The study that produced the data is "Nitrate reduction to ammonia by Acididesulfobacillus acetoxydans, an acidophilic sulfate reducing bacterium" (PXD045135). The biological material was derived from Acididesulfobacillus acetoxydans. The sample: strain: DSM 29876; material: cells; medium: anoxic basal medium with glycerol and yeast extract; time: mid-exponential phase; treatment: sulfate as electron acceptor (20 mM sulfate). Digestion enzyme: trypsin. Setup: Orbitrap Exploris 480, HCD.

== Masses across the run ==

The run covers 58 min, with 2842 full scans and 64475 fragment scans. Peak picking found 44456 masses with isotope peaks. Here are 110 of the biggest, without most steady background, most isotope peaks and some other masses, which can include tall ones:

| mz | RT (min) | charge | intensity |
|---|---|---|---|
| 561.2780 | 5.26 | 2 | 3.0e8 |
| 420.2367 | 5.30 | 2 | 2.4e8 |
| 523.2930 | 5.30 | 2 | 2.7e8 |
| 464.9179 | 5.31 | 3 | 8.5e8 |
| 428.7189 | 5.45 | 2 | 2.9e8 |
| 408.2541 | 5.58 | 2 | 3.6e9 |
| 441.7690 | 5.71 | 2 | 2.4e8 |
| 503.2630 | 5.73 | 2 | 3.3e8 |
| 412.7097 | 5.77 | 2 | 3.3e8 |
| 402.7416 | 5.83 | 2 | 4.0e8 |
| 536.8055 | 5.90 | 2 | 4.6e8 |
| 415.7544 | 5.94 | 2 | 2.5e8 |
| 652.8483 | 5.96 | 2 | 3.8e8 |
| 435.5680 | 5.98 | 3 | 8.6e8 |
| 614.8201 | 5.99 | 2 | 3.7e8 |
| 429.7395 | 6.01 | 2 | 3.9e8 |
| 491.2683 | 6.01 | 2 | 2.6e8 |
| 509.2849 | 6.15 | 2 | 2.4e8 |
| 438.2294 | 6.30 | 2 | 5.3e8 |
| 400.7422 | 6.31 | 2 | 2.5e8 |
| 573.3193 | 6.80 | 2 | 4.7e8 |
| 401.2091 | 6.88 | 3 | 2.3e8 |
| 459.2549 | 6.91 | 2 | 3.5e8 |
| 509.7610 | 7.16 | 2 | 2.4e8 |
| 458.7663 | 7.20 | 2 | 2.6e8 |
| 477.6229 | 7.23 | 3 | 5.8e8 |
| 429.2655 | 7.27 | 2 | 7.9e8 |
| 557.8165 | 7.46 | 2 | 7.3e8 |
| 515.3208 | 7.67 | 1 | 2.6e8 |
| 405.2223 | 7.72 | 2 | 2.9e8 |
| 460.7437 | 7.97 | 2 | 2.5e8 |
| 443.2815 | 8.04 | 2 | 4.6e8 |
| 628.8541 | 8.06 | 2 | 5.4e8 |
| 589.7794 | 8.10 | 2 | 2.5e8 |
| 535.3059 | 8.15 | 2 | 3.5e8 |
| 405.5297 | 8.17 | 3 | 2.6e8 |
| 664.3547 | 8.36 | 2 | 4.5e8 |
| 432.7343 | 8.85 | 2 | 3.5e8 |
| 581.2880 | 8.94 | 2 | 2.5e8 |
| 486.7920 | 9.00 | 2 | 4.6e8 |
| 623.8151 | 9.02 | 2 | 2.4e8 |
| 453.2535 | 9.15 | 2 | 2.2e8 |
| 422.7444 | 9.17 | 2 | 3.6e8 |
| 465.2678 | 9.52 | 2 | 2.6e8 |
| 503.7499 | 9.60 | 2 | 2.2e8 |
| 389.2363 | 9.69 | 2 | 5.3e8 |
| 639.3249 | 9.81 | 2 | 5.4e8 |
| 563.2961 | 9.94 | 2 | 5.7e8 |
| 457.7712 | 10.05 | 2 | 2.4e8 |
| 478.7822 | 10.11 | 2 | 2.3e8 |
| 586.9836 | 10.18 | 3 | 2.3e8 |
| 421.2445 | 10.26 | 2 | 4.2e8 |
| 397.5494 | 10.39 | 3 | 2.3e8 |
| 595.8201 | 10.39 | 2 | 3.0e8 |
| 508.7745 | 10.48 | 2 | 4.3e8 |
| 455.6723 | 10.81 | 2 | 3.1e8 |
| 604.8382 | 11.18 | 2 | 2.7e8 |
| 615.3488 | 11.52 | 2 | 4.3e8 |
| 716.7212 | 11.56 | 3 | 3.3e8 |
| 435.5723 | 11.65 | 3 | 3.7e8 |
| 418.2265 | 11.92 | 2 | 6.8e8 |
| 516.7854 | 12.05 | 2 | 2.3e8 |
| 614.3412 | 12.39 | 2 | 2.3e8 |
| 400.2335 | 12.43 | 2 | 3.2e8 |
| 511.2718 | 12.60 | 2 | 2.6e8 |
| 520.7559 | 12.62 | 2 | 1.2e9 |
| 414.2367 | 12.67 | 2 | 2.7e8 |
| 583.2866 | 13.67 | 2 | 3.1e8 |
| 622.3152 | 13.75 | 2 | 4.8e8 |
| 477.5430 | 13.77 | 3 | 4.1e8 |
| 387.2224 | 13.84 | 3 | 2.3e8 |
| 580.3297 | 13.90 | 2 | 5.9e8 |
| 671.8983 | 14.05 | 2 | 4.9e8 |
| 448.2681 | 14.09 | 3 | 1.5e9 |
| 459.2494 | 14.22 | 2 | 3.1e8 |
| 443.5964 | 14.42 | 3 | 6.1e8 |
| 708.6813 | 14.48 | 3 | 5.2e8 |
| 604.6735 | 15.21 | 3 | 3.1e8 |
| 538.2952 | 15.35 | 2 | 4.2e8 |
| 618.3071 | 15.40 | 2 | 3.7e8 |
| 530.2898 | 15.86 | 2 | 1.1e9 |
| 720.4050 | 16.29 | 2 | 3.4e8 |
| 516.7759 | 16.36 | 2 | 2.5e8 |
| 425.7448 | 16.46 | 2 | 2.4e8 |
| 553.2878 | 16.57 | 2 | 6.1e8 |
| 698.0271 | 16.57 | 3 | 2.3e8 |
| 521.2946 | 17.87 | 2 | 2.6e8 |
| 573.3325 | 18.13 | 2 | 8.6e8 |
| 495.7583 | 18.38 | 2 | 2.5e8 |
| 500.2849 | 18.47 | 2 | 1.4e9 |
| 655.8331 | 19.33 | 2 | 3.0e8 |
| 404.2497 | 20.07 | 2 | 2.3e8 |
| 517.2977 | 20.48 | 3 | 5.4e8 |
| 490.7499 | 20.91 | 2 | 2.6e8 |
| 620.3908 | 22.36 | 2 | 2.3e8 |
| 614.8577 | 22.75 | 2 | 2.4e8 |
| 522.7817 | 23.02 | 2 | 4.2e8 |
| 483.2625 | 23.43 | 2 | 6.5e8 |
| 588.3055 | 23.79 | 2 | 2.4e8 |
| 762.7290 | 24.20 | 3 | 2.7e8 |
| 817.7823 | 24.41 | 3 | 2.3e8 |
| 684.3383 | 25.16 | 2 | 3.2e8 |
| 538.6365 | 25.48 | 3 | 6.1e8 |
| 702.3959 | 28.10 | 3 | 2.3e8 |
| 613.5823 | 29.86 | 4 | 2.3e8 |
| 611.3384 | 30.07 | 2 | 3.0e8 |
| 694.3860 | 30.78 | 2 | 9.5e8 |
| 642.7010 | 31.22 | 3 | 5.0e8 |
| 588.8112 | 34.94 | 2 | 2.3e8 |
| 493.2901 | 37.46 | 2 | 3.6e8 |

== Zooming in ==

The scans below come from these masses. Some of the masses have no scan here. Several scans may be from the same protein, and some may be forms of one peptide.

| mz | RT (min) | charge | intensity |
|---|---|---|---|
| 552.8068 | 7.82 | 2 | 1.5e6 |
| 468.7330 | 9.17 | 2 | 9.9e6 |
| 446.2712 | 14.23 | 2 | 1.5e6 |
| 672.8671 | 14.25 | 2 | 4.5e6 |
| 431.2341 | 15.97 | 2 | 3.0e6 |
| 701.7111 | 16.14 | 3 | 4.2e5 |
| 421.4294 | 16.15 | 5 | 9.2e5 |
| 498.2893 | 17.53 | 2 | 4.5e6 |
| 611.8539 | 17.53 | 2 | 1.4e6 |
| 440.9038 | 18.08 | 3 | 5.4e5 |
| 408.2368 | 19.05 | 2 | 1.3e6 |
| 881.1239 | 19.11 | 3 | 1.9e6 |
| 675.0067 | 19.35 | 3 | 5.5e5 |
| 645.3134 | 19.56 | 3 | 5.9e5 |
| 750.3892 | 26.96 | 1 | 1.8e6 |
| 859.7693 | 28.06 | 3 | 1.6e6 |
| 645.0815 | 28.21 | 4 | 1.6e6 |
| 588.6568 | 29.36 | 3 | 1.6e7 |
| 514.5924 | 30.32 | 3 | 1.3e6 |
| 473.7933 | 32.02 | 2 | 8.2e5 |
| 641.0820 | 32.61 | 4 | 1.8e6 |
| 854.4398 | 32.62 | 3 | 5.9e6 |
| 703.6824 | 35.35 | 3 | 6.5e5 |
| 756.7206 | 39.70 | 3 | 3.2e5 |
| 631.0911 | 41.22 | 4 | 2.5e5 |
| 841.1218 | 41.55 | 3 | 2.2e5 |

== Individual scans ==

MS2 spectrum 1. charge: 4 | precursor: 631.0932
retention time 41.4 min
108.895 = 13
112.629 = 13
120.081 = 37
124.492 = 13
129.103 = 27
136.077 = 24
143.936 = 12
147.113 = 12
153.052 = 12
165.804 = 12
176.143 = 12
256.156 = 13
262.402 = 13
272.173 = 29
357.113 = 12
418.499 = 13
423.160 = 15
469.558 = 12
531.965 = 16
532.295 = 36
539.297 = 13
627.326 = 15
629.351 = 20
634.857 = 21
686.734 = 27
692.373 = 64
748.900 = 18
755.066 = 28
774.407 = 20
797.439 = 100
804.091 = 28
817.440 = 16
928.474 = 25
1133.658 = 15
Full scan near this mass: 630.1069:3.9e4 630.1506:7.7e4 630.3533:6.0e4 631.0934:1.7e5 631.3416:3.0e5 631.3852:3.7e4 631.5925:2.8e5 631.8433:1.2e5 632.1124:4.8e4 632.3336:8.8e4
Assignments:
272.173	y2
531.965	y13^3
627.326	b11^2
629.351	b5
634.857	y10^2
692.373	y11^2
797.439	y13^2
928.474	b8
Sequences that fit:
  LRLMDQGNPLDLLERELNEPR (90%)
From: Selenocysteine-specific elongation factor (DEACI_0437, A0A8S0W1S3)

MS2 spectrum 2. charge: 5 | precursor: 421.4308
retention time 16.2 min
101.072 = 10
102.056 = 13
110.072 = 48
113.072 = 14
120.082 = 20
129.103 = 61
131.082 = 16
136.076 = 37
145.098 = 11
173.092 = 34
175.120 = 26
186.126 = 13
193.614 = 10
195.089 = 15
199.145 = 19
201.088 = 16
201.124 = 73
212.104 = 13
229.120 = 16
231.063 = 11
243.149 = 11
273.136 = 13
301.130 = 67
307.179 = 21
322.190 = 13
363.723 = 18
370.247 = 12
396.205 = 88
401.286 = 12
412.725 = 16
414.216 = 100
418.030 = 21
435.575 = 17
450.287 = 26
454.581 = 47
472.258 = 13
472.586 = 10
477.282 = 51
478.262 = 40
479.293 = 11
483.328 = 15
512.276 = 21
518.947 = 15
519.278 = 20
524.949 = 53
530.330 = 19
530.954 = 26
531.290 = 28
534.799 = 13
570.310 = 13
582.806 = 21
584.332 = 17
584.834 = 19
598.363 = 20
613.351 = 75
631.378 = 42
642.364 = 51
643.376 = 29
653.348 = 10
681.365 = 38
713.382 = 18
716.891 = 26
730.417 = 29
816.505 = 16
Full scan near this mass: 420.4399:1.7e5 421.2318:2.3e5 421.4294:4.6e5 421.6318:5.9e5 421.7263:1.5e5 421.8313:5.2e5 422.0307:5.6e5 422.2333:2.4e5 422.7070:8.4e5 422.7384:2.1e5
Assignments:
102.056	immonium E
110.072	immonium H
136.076	immonium Y
145.098	TA-28 internal
173.092	TA internal
175.120	y1
186.126	GK internal
195.089	GH internal
273.136	a2
301.130	b2
396.205	b3-18
401.286	y3
414.216	b3
418.030	precursor-17^5
435.575	y11^3
454.581	y12^3
477.282	y8^2
478.262	y13^3
530.330	y4
530.954	y15^3
531.290	y15^3+i
534.799	y9^2
570.310	b5
584.332	y10^2
584.834	y10^2+i
631.378	y5
653.348	b6-18
681.365	y12^2
716.891	y13^2
816.505	y7
Sequences that fit:
  HYLVGTAGHVDHGKTELIR (99%)
From: Selenocysteine-specific elongation factor (DEACI_0437, A0A8S0W1S3)

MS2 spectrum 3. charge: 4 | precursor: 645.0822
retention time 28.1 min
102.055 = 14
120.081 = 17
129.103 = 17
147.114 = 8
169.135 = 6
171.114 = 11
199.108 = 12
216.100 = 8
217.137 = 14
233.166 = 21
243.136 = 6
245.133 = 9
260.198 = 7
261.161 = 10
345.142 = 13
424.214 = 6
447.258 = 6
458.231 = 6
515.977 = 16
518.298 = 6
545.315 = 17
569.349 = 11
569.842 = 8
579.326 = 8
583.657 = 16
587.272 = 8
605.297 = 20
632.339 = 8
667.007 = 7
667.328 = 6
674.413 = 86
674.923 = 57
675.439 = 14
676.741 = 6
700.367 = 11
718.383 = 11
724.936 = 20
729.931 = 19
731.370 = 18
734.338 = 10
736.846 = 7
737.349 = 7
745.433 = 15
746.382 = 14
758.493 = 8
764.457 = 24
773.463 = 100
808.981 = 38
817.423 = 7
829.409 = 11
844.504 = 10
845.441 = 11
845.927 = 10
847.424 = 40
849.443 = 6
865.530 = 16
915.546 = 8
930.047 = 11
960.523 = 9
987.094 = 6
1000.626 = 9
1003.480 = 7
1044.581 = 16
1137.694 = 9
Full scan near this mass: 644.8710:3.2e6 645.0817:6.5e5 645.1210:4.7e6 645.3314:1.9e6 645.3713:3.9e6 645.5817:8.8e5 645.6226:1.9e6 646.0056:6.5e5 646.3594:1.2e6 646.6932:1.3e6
Assignments:
102.055	immonium E
129.103	y1-18
147.114	y1
447.258	y5
518.298	y6
632.339	y7
731.370	b13^2
746.382	y8
817.423	y9
1003.480	y11
Sequences that fit:
  SEKTM(ox)QEKLAGELLDAANNAGGSVK (90%)
From: Small ribosomal subunit protein uS7 (rpsG, A0A8S0XVA0)
Looks chimeric with: IFSQELEIAPTPLHNKGTVLQLK/4 at m/z 644.87, with y2 260.198, b2 261.161, b5 605.297, b6 718.383, b7 847.424, y9 1000.626

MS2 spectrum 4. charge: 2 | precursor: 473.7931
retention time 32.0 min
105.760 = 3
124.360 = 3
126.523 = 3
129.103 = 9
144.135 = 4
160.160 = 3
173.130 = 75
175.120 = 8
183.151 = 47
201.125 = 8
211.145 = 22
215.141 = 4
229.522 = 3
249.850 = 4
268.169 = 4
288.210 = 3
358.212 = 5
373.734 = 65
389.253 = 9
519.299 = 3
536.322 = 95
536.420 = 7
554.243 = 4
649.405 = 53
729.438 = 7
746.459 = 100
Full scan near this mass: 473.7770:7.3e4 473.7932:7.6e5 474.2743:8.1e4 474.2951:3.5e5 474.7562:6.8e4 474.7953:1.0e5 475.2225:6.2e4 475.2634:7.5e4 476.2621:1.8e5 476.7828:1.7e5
Assignments:
173.130	a2
175.120	y1
183.151	IP-28 internal
201.125	b2
211.145	IP internal
215.141	TL internal
358.212	PLF internal
373.734	y6^2
389.253	y3
519.299	y4-17
536.322	y4
649.405	y5
729.438	y6-17
746.459	y6
Sequences that fit:
  SIPLFTLR (99%)
From: ABC transporter (DEACI_1323, A0A8S0X4A8)

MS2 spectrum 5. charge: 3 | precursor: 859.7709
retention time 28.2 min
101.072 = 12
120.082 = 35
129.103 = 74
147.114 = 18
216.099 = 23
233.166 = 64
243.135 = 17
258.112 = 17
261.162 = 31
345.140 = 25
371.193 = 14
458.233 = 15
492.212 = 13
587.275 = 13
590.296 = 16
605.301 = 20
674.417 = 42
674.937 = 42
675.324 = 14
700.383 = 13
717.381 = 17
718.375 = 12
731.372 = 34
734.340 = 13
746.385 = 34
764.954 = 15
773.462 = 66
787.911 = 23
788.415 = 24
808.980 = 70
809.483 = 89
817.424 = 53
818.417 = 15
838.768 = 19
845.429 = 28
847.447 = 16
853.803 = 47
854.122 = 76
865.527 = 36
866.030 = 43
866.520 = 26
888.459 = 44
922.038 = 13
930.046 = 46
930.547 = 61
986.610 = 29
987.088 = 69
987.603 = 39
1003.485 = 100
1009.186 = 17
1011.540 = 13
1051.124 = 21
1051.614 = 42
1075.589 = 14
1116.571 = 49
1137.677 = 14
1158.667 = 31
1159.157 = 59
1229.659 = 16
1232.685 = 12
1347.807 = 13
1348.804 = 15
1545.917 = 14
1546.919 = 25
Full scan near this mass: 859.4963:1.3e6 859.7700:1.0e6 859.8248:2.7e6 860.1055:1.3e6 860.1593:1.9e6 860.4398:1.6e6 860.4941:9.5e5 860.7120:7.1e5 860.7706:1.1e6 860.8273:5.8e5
Same neutral mass as scan 3, in a different charge state and at about the same time. Recurring here: that scan's b13^2, y1, y8, y9 and y11.
Assignments:
101.072	immonium Q
129.103	y1-18
147.114	y1
731.372	b13^2
746.385	y8
787.911	b14^2
788.415	b14^2+i
817.424	y9
845.429	b15^2
888.459	y10
1003.485	y11
1116.571	y12
1229.659	y13
Sequences that fit:
  SEKTM(ox)QEKLAGELLDAANNAGGSVK (90%)
From: Small ribosomal subunit protein uS7 (rpsG, A0A8S0XVA0)

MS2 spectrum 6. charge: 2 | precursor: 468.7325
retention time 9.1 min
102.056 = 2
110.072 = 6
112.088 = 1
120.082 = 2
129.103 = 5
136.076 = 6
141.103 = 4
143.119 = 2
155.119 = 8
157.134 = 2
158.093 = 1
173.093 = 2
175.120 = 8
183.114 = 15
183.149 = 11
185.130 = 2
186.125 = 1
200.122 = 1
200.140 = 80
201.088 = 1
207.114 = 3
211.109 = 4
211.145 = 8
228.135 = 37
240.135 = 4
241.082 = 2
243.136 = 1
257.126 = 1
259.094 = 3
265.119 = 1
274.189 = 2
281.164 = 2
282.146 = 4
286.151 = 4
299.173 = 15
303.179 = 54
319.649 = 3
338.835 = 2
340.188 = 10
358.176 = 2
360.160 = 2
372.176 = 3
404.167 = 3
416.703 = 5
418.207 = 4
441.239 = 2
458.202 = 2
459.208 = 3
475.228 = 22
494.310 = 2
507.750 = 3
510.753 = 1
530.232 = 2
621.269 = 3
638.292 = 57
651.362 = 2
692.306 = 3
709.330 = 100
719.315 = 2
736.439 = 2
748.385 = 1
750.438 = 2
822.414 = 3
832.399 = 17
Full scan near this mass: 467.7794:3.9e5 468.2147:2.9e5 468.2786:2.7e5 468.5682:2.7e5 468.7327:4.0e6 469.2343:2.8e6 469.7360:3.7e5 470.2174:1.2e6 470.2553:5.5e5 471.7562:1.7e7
Assignments:
112.088	immonium R-17
136.076	immonium Y
157.134	LA-28 internal
158.093	y1-17
175.120	y1
185.130	LA internal
200.140	a2
211.109	b2-17
228.135	b2
281.164	b3-18
282.146	b3-17
286.151	y2-17
299.173	b3
303.179	y2
319.649	y5^2
418.207	y3
458.202	y4-17
475.228	y4
621.269	y5-17
638.292	y5
692.306	y6-17
709.330	y6
822.414	y7
Sequences that fit:
  NLAYGDQR (99%)
From: ABC transporter (DEACI_1617, A0A8S0WN26)

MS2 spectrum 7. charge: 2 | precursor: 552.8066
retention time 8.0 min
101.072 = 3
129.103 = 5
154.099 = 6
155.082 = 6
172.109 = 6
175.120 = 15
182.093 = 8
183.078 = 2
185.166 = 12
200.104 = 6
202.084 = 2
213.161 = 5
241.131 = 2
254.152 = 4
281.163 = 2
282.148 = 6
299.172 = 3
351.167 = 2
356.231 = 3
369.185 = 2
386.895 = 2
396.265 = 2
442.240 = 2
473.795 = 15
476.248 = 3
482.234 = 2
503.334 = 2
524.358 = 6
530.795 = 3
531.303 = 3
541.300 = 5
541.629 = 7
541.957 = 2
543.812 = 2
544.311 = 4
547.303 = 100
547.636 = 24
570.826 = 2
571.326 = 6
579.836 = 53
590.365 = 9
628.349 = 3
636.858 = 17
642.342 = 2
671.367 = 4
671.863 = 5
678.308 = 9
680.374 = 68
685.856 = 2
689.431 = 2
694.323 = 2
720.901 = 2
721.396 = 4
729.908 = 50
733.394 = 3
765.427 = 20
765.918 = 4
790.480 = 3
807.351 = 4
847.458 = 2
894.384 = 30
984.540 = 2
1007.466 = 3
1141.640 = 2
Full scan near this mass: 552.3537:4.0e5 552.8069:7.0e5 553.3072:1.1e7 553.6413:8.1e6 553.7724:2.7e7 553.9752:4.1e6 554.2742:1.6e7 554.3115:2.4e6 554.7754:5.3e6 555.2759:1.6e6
Assignments:
175.120	y1
241.131	b2-17
847.458	y7
Sequences that fit:
  TRLTETVER (90%)
From: Selenocysteine-specific elongation factor (DEACI_0437, A0A8S0W1S3)
Looks chimeric with: QAVSNPDRTVSSIKR/3 at m/z 553.31, with b2 200.104, b3 299.172, y4 503.334, y5 590.365, y6 689.431, y7 790.480

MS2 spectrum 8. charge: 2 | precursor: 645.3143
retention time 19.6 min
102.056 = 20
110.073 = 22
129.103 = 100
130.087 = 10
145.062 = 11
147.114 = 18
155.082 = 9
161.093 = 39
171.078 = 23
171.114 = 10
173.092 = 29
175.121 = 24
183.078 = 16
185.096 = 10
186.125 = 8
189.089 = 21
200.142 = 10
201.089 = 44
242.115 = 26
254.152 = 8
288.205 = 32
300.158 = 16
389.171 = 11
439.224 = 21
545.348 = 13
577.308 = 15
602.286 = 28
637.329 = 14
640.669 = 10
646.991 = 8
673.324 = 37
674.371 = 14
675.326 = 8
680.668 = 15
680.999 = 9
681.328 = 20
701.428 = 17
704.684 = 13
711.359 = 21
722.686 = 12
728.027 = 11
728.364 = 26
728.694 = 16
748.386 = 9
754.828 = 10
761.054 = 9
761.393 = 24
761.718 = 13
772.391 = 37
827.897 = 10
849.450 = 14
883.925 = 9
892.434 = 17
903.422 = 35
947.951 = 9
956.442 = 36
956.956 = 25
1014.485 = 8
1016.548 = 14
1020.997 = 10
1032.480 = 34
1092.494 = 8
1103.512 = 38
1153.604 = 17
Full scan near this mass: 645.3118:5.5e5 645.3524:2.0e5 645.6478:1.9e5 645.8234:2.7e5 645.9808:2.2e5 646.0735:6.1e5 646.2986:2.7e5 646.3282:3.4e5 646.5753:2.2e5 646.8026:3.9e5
Assignments: nothing assigned
Sequences that fit: no confident match

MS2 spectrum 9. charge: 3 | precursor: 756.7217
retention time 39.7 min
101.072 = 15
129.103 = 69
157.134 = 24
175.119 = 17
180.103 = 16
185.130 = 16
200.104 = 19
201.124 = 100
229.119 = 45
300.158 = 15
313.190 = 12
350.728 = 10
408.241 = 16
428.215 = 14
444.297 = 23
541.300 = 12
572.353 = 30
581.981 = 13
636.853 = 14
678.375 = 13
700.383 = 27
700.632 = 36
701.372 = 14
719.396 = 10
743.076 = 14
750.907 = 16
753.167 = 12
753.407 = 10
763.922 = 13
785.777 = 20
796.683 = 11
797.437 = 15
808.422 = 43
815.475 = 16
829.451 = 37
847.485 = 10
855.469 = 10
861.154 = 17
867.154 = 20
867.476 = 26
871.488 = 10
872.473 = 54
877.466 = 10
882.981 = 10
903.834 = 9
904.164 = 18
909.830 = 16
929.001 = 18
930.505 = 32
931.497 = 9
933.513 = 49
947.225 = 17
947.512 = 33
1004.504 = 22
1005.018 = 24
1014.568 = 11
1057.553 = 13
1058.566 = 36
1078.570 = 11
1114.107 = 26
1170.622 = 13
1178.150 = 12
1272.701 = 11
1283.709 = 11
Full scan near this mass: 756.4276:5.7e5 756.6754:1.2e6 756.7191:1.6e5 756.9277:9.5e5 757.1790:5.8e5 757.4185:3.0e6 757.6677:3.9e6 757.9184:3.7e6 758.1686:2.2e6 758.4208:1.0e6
Assignments:
101.072	immonium Q
175.119	y1
797.437	y13^2
882.981	y15^2
1004.504	y17^2
Sequences that fit:
  LM(ox)DQGNPLDLLERELNEPR (60%)
  other (40%)
From: Selenocysteine-specific elongation factor (DEACI_0437, A0A8S0W1S3), if the peptide is right
Looks chimeric with: DIAQLMKAEGLIKDVETIQDDKQGVIR/4 at m/z 757.41, with b2 229.119, b3 300.158, b4 428.215, b5 541.300, y5 572.353, y7 815.475, y8 930.505, y9 1058.566, b11 1170.622, b12 1283.709

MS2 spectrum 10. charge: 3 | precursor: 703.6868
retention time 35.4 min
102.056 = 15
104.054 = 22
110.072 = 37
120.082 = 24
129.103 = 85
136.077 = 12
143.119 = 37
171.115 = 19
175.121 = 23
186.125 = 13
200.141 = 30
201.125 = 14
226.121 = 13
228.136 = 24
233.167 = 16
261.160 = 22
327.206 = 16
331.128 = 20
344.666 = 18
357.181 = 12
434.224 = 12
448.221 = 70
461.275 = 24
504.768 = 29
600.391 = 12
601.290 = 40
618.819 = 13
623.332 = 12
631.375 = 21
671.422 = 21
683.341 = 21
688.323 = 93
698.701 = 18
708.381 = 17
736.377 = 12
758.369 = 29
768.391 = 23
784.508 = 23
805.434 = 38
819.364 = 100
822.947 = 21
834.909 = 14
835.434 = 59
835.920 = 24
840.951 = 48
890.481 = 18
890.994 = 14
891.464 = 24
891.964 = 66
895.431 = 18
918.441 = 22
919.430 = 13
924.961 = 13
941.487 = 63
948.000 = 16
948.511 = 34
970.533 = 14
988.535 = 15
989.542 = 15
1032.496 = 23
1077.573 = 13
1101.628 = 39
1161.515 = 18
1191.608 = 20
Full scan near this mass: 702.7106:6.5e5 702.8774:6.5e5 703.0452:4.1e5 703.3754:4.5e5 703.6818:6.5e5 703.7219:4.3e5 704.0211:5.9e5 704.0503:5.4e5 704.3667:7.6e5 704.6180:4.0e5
Assignments:
102.056	immonium E
104.054	immonium M
110.072	immonium H
120.082	immonium F
175.121	y1
186.125	b3-18^2
233.167	a2
261.160	b2
344.666	y6^2
357.181	LEN internal
601.290	y5
688.323	y6
708.381	a6
736.377	b6
819.364	y7
835.434	b7
918.441	y8
924.961	y16^2
948.511	b8
1032.496	y9
1077.573	b9
1161.515	y10
1191.608	b10
Sequences that fit:
  LFKDMTVLENVMSGMHTR (99%)
From: ABC transporter (DEACI_1617, A0A8S0WN26)
Looks chimeric with: GLSGKDAEHILDEIGITVNK/3 at m/z 703.71, with b2 171.115, y4 461.275, b8 758.369, b9 895.431, y9 988.535

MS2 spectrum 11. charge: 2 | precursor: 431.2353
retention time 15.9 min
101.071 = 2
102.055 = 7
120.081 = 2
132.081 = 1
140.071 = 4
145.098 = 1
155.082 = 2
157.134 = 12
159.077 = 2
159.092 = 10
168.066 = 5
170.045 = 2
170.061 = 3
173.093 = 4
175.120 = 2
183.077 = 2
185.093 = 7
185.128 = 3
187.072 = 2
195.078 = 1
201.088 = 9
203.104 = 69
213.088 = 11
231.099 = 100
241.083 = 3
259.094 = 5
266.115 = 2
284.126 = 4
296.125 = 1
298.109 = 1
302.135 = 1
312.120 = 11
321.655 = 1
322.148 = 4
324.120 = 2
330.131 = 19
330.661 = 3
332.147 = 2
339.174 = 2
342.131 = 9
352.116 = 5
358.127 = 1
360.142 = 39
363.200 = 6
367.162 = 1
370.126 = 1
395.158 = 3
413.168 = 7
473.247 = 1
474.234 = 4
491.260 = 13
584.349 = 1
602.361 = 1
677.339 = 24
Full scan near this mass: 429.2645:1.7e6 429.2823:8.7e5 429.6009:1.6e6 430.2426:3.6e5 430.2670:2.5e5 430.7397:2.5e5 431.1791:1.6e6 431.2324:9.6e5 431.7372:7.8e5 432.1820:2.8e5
Assignments:
101.071	immonium Q
157.134	a2
159.092	immonium W
175.120	y1
185.128	b2
330.661	y5-17^2
339.174	y5^2
363.200	y3
473.247	y4-18
474.234	y4-17
491.260	y4
677.339	y5
Sequences that fit:
  ALWQTSR (95%)
From: Selenocysteine-specific elongation factor (DEACI_0437, A0A8S0W1S3)

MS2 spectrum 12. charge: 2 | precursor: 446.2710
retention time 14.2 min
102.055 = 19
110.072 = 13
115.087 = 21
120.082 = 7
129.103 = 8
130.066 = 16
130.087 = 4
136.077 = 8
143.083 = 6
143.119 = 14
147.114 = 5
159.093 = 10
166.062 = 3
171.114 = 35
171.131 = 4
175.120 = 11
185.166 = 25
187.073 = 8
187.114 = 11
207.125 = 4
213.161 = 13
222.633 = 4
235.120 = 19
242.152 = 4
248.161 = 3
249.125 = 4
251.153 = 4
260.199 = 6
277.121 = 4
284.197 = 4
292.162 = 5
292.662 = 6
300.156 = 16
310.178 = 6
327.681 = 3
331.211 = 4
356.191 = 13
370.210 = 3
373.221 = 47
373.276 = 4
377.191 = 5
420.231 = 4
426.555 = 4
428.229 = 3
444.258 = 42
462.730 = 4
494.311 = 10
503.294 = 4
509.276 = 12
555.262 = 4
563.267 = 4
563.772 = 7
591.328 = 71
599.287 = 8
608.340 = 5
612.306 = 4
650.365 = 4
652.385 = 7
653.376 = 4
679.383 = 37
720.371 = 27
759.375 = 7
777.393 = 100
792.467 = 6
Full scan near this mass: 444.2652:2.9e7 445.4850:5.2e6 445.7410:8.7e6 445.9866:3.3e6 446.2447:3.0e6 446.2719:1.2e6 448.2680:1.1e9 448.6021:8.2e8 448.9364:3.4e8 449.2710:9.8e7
Assignments:
129.103	y1-18
130.087	y1-17
136.077	immonium Y
147.114	y1
185.166	a2
213.161	b2
284.197	b3
310.178	y2
509.276	y4
608.340	y5
679.383	y6
792.467	y7
Sequences that fit:
  VLAVAQYK (99%)
From: Selenocysteine-specific elongation factor (DEACI_0437, A0A8S0W1S3)

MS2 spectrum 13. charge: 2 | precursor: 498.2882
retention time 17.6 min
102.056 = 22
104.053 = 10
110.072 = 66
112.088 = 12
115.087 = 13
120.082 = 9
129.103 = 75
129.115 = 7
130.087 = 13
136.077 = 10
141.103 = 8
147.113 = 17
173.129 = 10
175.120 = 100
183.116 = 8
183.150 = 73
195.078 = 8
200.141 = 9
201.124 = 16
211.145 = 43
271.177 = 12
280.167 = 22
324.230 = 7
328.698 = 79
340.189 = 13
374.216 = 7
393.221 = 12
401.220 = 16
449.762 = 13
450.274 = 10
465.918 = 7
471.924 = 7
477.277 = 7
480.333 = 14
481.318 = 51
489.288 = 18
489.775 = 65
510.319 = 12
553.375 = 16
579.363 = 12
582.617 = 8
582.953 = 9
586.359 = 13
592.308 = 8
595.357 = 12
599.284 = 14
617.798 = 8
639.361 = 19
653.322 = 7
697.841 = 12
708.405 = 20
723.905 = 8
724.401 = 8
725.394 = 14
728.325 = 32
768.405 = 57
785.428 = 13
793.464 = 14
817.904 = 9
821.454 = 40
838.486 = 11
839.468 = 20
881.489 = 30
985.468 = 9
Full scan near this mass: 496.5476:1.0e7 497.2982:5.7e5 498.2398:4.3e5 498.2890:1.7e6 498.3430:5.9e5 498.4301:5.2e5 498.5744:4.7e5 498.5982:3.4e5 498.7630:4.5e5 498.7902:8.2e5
Assignments:
102.056	immonium E
112.088	immonium R-17
129.115	immonium R
175.120	y1
183.150	a2
211.145	b2
328.698	y5^2
340.189	b3
393.221	y6^2
401.220	y3
449.762	y7^2
489.288	precursor-18^2
489.775	precursor-17^2
595.357	b5
639.361	y5-17
768.405	y6-17
785.428	y6
793.464	a7
821.454	b7
881.489	y7-17
Sequences that fit:
  PIEVRPER (95%)
From: Small ribosomal subunit protein uS7 (rpsG, A0A8S0XVA0)

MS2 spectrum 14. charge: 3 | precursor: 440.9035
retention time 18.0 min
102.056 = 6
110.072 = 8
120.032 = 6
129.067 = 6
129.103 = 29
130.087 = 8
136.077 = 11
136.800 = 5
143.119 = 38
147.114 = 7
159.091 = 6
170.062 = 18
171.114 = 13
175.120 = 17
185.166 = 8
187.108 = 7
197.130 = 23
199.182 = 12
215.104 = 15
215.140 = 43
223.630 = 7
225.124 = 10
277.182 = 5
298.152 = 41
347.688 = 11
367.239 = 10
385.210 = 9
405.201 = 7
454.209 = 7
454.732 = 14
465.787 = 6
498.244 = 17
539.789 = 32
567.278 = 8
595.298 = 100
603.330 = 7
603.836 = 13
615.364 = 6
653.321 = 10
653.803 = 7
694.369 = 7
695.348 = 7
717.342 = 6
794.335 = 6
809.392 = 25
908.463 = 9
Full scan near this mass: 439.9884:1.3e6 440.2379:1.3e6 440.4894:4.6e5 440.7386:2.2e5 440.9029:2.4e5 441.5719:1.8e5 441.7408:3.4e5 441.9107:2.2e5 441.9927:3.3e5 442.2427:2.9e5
Assignments:
102.056	a1
110.072	immonium H
143.119	IG-28 internal
171.114	IG internal
175.120	y1
187.108	VD-28 internal
197.130	VP internal
215.104	VD internal
215.140	a2
225.124	b2-18
298.152	y5^2
347.688	y6^2
385.210	GIVD internal
405.201	y7^2
454.732	y8^2
498.244	y4
539.789	y10^2
595.298	y5
694.369	y6
809.392	y7
908.463	y8
Sequences that fit:
  EIGIVDVPGHER (99%)
From: Selenocysteine-specific elongation factor (DEACI_0437, A0A8S0W1S3)

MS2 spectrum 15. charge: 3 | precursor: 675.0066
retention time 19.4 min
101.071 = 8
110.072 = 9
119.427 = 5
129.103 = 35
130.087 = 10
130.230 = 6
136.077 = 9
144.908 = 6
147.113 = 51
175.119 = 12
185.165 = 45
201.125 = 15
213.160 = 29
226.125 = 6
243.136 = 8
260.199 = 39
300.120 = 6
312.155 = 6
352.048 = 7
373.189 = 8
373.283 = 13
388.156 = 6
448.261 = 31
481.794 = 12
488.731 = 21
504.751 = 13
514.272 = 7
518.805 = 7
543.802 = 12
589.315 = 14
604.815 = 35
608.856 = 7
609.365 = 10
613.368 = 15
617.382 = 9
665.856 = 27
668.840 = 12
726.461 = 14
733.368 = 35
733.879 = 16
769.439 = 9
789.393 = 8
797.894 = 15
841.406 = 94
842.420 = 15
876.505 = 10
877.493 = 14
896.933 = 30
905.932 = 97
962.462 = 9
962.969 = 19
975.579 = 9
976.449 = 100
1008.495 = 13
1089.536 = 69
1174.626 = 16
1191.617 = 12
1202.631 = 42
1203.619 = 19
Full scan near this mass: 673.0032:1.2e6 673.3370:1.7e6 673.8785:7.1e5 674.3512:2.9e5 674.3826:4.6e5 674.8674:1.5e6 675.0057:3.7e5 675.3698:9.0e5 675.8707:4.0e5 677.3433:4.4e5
Assignments:
101.071	immonium Q
136.077	immonium Y
175.119	y1
185.165	a2
213.160	b2
604.815	y11^2
668.840	y12^2
733.368	y13^2
797.894	y14^2
841.406	y15^2
896.933	y16-18^2
905.932	y16^2
962.462	y17^2
962.969	y17^2+i
1191.617	y11-17
Sequences that fit:
  VLESEEQPAYTGMIGSRR (90%)
From: Pre-ATP-grasp domain protein (DEACI_0285, A0A8S0VYG1)

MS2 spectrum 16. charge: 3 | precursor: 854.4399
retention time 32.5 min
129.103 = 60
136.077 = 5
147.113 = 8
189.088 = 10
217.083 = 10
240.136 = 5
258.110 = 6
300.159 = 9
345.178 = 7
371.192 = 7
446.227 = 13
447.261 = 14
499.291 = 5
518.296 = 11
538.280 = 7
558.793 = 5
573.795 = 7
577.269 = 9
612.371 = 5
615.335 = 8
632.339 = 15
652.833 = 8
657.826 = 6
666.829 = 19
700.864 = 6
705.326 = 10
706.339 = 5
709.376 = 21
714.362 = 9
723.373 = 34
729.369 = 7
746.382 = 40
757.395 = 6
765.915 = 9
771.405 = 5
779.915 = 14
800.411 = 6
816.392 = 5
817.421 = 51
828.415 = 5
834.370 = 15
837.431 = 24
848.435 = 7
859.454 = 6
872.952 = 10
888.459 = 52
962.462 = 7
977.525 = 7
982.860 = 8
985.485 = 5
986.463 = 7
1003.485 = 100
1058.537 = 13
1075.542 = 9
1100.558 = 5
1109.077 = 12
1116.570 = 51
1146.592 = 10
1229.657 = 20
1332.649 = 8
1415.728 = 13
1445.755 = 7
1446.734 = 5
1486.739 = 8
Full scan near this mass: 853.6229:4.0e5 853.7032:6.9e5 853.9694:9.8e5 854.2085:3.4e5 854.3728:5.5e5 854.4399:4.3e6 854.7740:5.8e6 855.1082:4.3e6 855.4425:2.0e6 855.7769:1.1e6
Relative to scan 5, the neutral mass is about 15.99 Da lighter. Recurring here: scan 5's y1, y8, y9, y10, y11, y12 and y13. Moved by the same mass, divided by the ion's charge: scan 5's b13^2 to 723.373, b14^2 to 779.915, b15^2 to 837.431.
Assignments:
129.103	y1-18
147.113	y1
189.088	a2
217.083	b2
258.110	QE internal
300.159	GEL internal
345.178	b3
371.192	LAGE internal
446.227	b4
447.261	y5
499.291	QEKL internal
518.296	y6
538.280	b9^2
558.793	y12^2
573.795	b10^2
577.269	b5
615.335	y13^2
632.339	y7
657.826	b12-18^2
666.829	b12^2
705.326	b6
714.362	b13-18^2
723.373	b13^2
746.382	y8
771.405	b14-17^2
779.915	b14^2
817.421	y9
828.415	b15-18^2
834.370	b7
837.431	b15^2
848.435	precursor-18^3
872.952	b16^2
888.459	y10
962.462	b8
985.485	y11-18
986.463	y11-17
1003.485	y11
1058.537	y21^2
1075.542	b9
1100.558	y22-17^2
1109.077	y22^2
1116.570	y12
1146.592	b10
1229.657	y13
1332.649	b12
1415.728	y15
1445.755	b13
1486.739	y16
Sequences that fit:
  SEKTMQEKLAGELLDAANNAGGSVK (99%)
From: Small ribosomal subunit protein uS7 (rpsG, A0A8S0XVA0)

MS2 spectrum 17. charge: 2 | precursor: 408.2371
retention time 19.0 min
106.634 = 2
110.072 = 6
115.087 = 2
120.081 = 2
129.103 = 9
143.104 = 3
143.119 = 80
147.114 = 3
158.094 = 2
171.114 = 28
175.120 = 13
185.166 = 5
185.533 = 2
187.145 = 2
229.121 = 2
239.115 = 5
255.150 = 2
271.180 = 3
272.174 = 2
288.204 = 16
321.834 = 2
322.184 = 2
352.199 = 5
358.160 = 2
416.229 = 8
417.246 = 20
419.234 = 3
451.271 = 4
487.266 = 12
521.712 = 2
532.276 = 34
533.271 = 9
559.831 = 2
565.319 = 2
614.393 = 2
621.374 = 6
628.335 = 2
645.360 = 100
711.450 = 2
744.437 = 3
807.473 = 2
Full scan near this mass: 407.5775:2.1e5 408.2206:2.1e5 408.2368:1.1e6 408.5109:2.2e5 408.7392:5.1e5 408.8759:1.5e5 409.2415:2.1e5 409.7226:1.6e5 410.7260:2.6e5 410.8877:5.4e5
Assignments:
143.119	a2
158.094	y1-17
171.114	b2
175.120	y1
229.121	LD internal
271.180	y2-17
288.204	y2
358.160	LDE internal
417.246	y3
532.276	y4
628.335	y5-17
645.360	y5
Sequences that fit:
  AVLDELR (90%)
From: Pre-ATP-grasp domain protein (DEACI_0285, A0A8S0VYG1)

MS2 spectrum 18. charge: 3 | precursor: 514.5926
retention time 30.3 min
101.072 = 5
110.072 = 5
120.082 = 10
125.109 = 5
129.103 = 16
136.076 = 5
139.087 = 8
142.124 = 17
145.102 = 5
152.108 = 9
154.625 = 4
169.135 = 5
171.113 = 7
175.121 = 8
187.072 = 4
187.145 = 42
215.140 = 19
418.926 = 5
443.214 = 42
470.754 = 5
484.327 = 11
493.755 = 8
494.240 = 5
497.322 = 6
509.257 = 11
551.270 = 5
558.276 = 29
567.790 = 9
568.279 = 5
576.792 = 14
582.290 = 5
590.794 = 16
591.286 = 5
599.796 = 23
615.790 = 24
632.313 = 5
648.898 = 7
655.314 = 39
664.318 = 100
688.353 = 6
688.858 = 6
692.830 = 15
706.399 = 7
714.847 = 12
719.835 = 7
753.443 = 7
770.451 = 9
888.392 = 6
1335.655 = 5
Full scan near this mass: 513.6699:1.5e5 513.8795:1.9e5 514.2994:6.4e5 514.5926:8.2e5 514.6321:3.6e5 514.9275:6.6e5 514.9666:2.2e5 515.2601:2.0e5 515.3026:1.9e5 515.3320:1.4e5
Assignments:
101.072	immonium Q
136.076	immonium Y
171.113	GI internal
187.145	a2
215.140	b2
443.214	y12^3
558.276	y10^2
615.790	y11^2
655.314	y12-18^2
664.318	y12^2
714.847	y13^2
888.392	y8
Sequences that fit:
  LTPDKVGGILAQYE, carrying a calcium ion in place of two protons (+37.947 Da) at an undetermined site (40%)
  other (60%)
From: NADH-quinone oxidoreductase subunit E-like (DEACI_0616, A0A8S0WX46), if the peptide is right

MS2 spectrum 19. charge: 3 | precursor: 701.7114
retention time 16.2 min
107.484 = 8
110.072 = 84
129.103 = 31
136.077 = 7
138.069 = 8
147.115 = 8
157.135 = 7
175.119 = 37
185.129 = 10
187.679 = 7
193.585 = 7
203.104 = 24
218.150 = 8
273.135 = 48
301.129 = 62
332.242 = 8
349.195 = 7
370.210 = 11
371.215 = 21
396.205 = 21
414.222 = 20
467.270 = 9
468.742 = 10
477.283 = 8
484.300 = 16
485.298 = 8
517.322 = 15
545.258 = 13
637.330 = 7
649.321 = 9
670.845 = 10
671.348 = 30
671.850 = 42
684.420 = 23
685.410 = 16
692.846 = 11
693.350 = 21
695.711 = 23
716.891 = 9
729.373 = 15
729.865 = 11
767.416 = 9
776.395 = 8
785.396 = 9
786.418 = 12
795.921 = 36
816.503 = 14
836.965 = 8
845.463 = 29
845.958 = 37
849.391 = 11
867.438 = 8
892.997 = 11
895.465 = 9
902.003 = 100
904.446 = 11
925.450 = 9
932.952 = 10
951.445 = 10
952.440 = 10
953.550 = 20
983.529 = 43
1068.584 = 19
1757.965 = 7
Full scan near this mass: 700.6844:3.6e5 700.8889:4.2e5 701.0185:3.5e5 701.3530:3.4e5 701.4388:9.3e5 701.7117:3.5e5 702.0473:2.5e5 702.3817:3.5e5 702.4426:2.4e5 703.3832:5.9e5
The same neutral mass as scan 2, at another charge and at about the same time. Recurring here: scan 2's b2, b3, y1, y7, y8^2 and y13^2.
Assignments:
110.072	immonium H
136.077	immonium Y
175.119	y1
273.135	a2
301.129	b2
396.205	b3-18
414.222	b3
468.742	b9^2
477.283	y8^2
671.348	b6
695.711	precursor-18^3
716.891	y13^2
767.416	y14^2
795.921	y15^2
816.503	y7
845.463	y16^2
845.958	y16^2+i
892.997	y17-18^2
902.003	y17^2
953.550	y8
983.529	y18^2
1068.584	y9
Sequences that fit:
  HYLVGTAGHVDHGKTELIR (99%)
From: Selenocysteine-specific elongation factor (DEACI_0437, A0A8S0W1S3)

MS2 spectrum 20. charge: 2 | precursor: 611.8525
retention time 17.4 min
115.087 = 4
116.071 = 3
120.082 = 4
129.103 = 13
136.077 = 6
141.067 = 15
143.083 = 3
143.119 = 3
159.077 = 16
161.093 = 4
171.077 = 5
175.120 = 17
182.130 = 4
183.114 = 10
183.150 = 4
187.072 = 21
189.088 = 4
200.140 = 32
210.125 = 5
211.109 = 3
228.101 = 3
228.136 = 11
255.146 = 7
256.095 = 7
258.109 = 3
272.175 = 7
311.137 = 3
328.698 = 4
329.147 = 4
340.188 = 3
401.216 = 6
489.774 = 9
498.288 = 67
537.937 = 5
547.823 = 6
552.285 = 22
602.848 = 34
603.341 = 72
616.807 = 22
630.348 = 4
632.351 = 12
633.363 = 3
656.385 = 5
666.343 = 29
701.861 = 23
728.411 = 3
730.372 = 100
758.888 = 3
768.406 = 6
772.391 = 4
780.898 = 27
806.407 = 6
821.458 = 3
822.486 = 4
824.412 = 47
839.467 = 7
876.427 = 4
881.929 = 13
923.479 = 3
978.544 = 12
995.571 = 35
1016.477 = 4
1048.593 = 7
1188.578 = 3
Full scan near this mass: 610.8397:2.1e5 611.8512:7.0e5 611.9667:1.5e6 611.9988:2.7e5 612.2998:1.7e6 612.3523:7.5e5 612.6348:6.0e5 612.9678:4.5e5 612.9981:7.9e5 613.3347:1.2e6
Against scan 13, this peptide measures about 227.13 Da heavier. The two peak together, so the shorter may have broken off the longer in the ion source. Shared peaks include that scan's y1, y3 and y5^2. Shifted by that mass: that scan's b5 to 822.486 (b7 here), b7 to 1048.593 (b9 here).
Assignments:
175.120	y1
200.140	a2
210.125	b2-18
211.109	b2-17
228.136	b2
328.698	y5^2
340.188	PIE internal
401.216	y3
489.774	y8-17^2
498.288	y8^2
547.823	y9^2
602.848	precursor-18^2
603.341	precursor-17^2
656.385	y5
768.406	y6-17
822.486	b7
978.544	y8-17
995.571	y8
1048.593	b9
Sequences that fit:
  QVPIEVRPER (95%)
From: Small ribosomal subunit protein uS7 (rpsG, A0A8S0XVA0)

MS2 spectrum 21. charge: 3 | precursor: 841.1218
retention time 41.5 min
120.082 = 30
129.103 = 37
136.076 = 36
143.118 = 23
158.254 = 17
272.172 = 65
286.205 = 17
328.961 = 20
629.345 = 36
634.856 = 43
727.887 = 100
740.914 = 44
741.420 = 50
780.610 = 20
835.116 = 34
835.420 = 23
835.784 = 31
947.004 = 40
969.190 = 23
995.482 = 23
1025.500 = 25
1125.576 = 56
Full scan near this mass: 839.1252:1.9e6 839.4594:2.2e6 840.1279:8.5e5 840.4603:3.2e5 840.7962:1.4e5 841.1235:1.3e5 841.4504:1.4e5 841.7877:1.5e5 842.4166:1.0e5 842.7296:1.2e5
The same neutral mass as scan 1, at another charge and at about the same time. The peaks in common include scan 1's b5, y2 and y10^2.
Assignments:
272.172	y2
629.345	b5
634.856	y10^2
835.116	precursor-18^3
835.420	precursor-17^3
947.004	y16^2
1025.500	b9
1125.576	b19^2
Sequences that fit:
  LRLMDQGNPLDLLERELNEPR (60%)
  other (40%)
From: Selenocysteine-specific elongation factor (DEACI_0437, A0A8S0W1S3), if the peptide is right

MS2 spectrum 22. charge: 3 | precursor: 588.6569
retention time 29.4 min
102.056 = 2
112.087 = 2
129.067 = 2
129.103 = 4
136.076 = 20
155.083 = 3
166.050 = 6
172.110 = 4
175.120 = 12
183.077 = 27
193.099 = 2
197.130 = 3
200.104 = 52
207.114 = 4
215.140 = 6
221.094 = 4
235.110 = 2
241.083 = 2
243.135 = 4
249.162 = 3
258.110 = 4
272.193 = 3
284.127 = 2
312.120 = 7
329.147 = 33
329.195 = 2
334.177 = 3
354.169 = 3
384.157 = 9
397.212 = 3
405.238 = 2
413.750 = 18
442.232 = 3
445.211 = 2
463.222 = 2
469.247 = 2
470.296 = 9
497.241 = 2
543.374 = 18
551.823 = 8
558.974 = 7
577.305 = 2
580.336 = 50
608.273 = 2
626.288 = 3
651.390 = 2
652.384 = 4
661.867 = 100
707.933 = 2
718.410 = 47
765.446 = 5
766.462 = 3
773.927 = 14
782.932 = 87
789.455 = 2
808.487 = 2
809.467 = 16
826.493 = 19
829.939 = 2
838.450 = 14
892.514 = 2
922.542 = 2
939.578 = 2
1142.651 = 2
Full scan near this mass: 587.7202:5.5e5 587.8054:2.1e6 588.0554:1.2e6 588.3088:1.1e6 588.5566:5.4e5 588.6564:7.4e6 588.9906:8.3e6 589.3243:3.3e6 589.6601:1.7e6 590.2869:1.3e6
Assignments:
102.056	immonium E
112.087	immonium R-17
136.076	immonium Y
172.110	a2
175.120	y1
183.077	b2-17
193.099	YG-28 internal
200.104	b2
215.140	EI-28 internal
221.094	YG internal
243.135	EI internal
258.110	QE internal
272.193	y4^2
284.127	PAD internal
312.120	b3-17
329.147	b3
334.177	IYG internal
384.157	YGY internal
397.212	LPAD internal
405.238	y7-17^2
413.750	y7^2
442.232	b4
463.222	EIYG internal
470.296	y8^2
497.241	IYGY internal
543.374	y4
551.823	y9^2
580.336	y10^2
652.384	PADVLR internal
661.867	y11^2
718.410	y12^2
773.927	y13-18^2
782.932	y13^2
808.487	y7-18
809.467	y7-17
826.493	y7
838.450	y14-17^2
939.578	y8
Sequences that fit:
  AQEIYGYLPADVLRR (99%)
From: NADH-quinone oxidoreductase subunit E-like (DEACI_0616, A0A8S0WX46)

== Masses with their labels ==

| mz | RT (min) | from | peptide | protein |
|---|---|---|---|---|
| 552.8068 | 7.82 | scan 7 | TRLTETVER | Selenocysteine-specific elongation factor (A0A8S0W1S3) |
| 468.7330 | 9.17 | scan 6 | NLAYGDQR | ABC transporter (A0A8S0WN26) |
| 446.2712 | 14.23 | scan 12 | VLAVAQYK | Selenocysteine-specific elongation factor (A0A8S0W1S3) |
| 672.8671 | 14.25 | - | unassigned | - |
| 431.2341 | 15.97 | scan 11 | ALWQTSR | Selenocysteine-specific elongation factor (A0A8S0W1S3) |
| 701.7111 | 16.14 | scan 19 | HYLVGTAGHVDHGKTELIR | Selenocysteine-specific elongation factor (A0A8S0W1S3) |
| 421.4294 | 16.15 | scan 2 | HYLVGTAGHVDHGKTELIR | Selenocysteine-specific elongation factor (A0A8S0W1S3) |
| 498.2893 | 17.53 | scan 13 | PIEVRPER | rpsG |
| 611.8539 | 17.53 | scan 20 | QVPIEVRPER | rpsG |
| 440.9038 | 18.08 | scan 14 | EIGIVDVPGHER | Selenocysteine-specific elongation factor (A0A8S0W1S3) |
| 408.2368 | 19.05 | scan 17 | AVLDELR | Pre-ATP-grasp domain protein (A0A8S0VYG1) |
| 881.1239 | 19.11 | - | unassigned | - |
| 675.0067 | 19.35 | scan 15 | VLESEEQPAYTGMIGSRR | Pre-ATP-grasp domain protein (A0A8S0VYG1) |
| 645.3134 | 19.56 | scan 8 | unassigned | - |
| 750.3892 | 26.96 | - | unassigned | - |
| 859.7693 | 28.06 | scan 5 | SEKTM(ox)QEKLAGELLDAANNAGGSVK | rpsG |
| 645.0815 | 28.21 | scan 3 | SEKTM(ox)QEKLAGELLDAANNAGGSVK | rpsG |
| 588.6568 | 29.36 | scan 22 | AQEIYGYLPADVLRR | NADH-quinone oxidoreductase subunit E-like (A0A8S0WX46) |
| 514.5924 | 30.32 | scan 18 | LTPDKVGGILAQYE and a calcium ion in place of two protons (+37.947 Da), position not fixed by the fragments (only a guess) | NADH-quinone oxidoreductase subunit E-like (A0A8S0WX46), if the peptide is right |
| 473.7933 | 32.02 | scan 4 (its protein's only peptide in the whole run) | SIPLFTLR | ABC transporter (A0A8S0X4A8) (rests on one peptide) |
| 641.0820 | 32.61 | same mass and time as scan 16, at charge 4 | SEKTMQEKLAGELLDAANNAGGSVK | rpsG |
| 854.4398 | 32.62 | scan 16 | SEKTMQEKLAGELLDAANNAGGSVK | rpsG |
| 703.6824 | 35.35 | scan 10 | LFKDMTVLENVMSGMHTR | ABC transporter (A0A8S0WN26) |
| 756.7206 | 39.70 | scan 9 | LM(ox)DQGNPLDLLERELNEPR (uncertain) | Selenocysteine-specific elongation factor (A0A8S0W1S3), if the peptide is right |
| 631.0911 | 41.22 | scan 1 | LRLMDQGNPLDLLERELNEPR | Selenocysteine-specific elongation factor (A0A8S0W1S3) |
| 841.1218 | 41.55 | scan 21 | LRLMDQGNPLDLLERELNEPR (uncertain) | Selenocysteine-specific elongation factor (A0A8S0W1S3), if the peptide is right |

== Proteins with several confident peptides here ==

- Scans 1, 2, 7, 11, 12, 14 and 19: 6 peptides of Selenocysteine-specific elongation factor (DEACI_0437, A0A8S0W1S3). These scans cover residues 5-23, 57-68, 355-362, 374-394, 445-453 and 599-605 of its 631 residues. Scans 9 and 21 may belong here too.
- Scans 3, 5, 13, 16 and 20: 3 peptides of Small ribosomal subunit protein uS7 (rpsG, A0A8S0XVA0). These scans cover residues 86-95 and 112-136 of its 156 residues.
- Scans 6 and 10: 2 peptides of ABC transporter (DEACI_1617, A0A8S0WN26). These scans cover residues 89-106 and 151-158 of its 256 residues.
- Scans 15 and 17: 2 peptides of Pre-ATP-grasp domain protein (DEACI_0285, A0A8S0VYG1). These scans cover residues 176-193 and 197-203 of its 262 residues.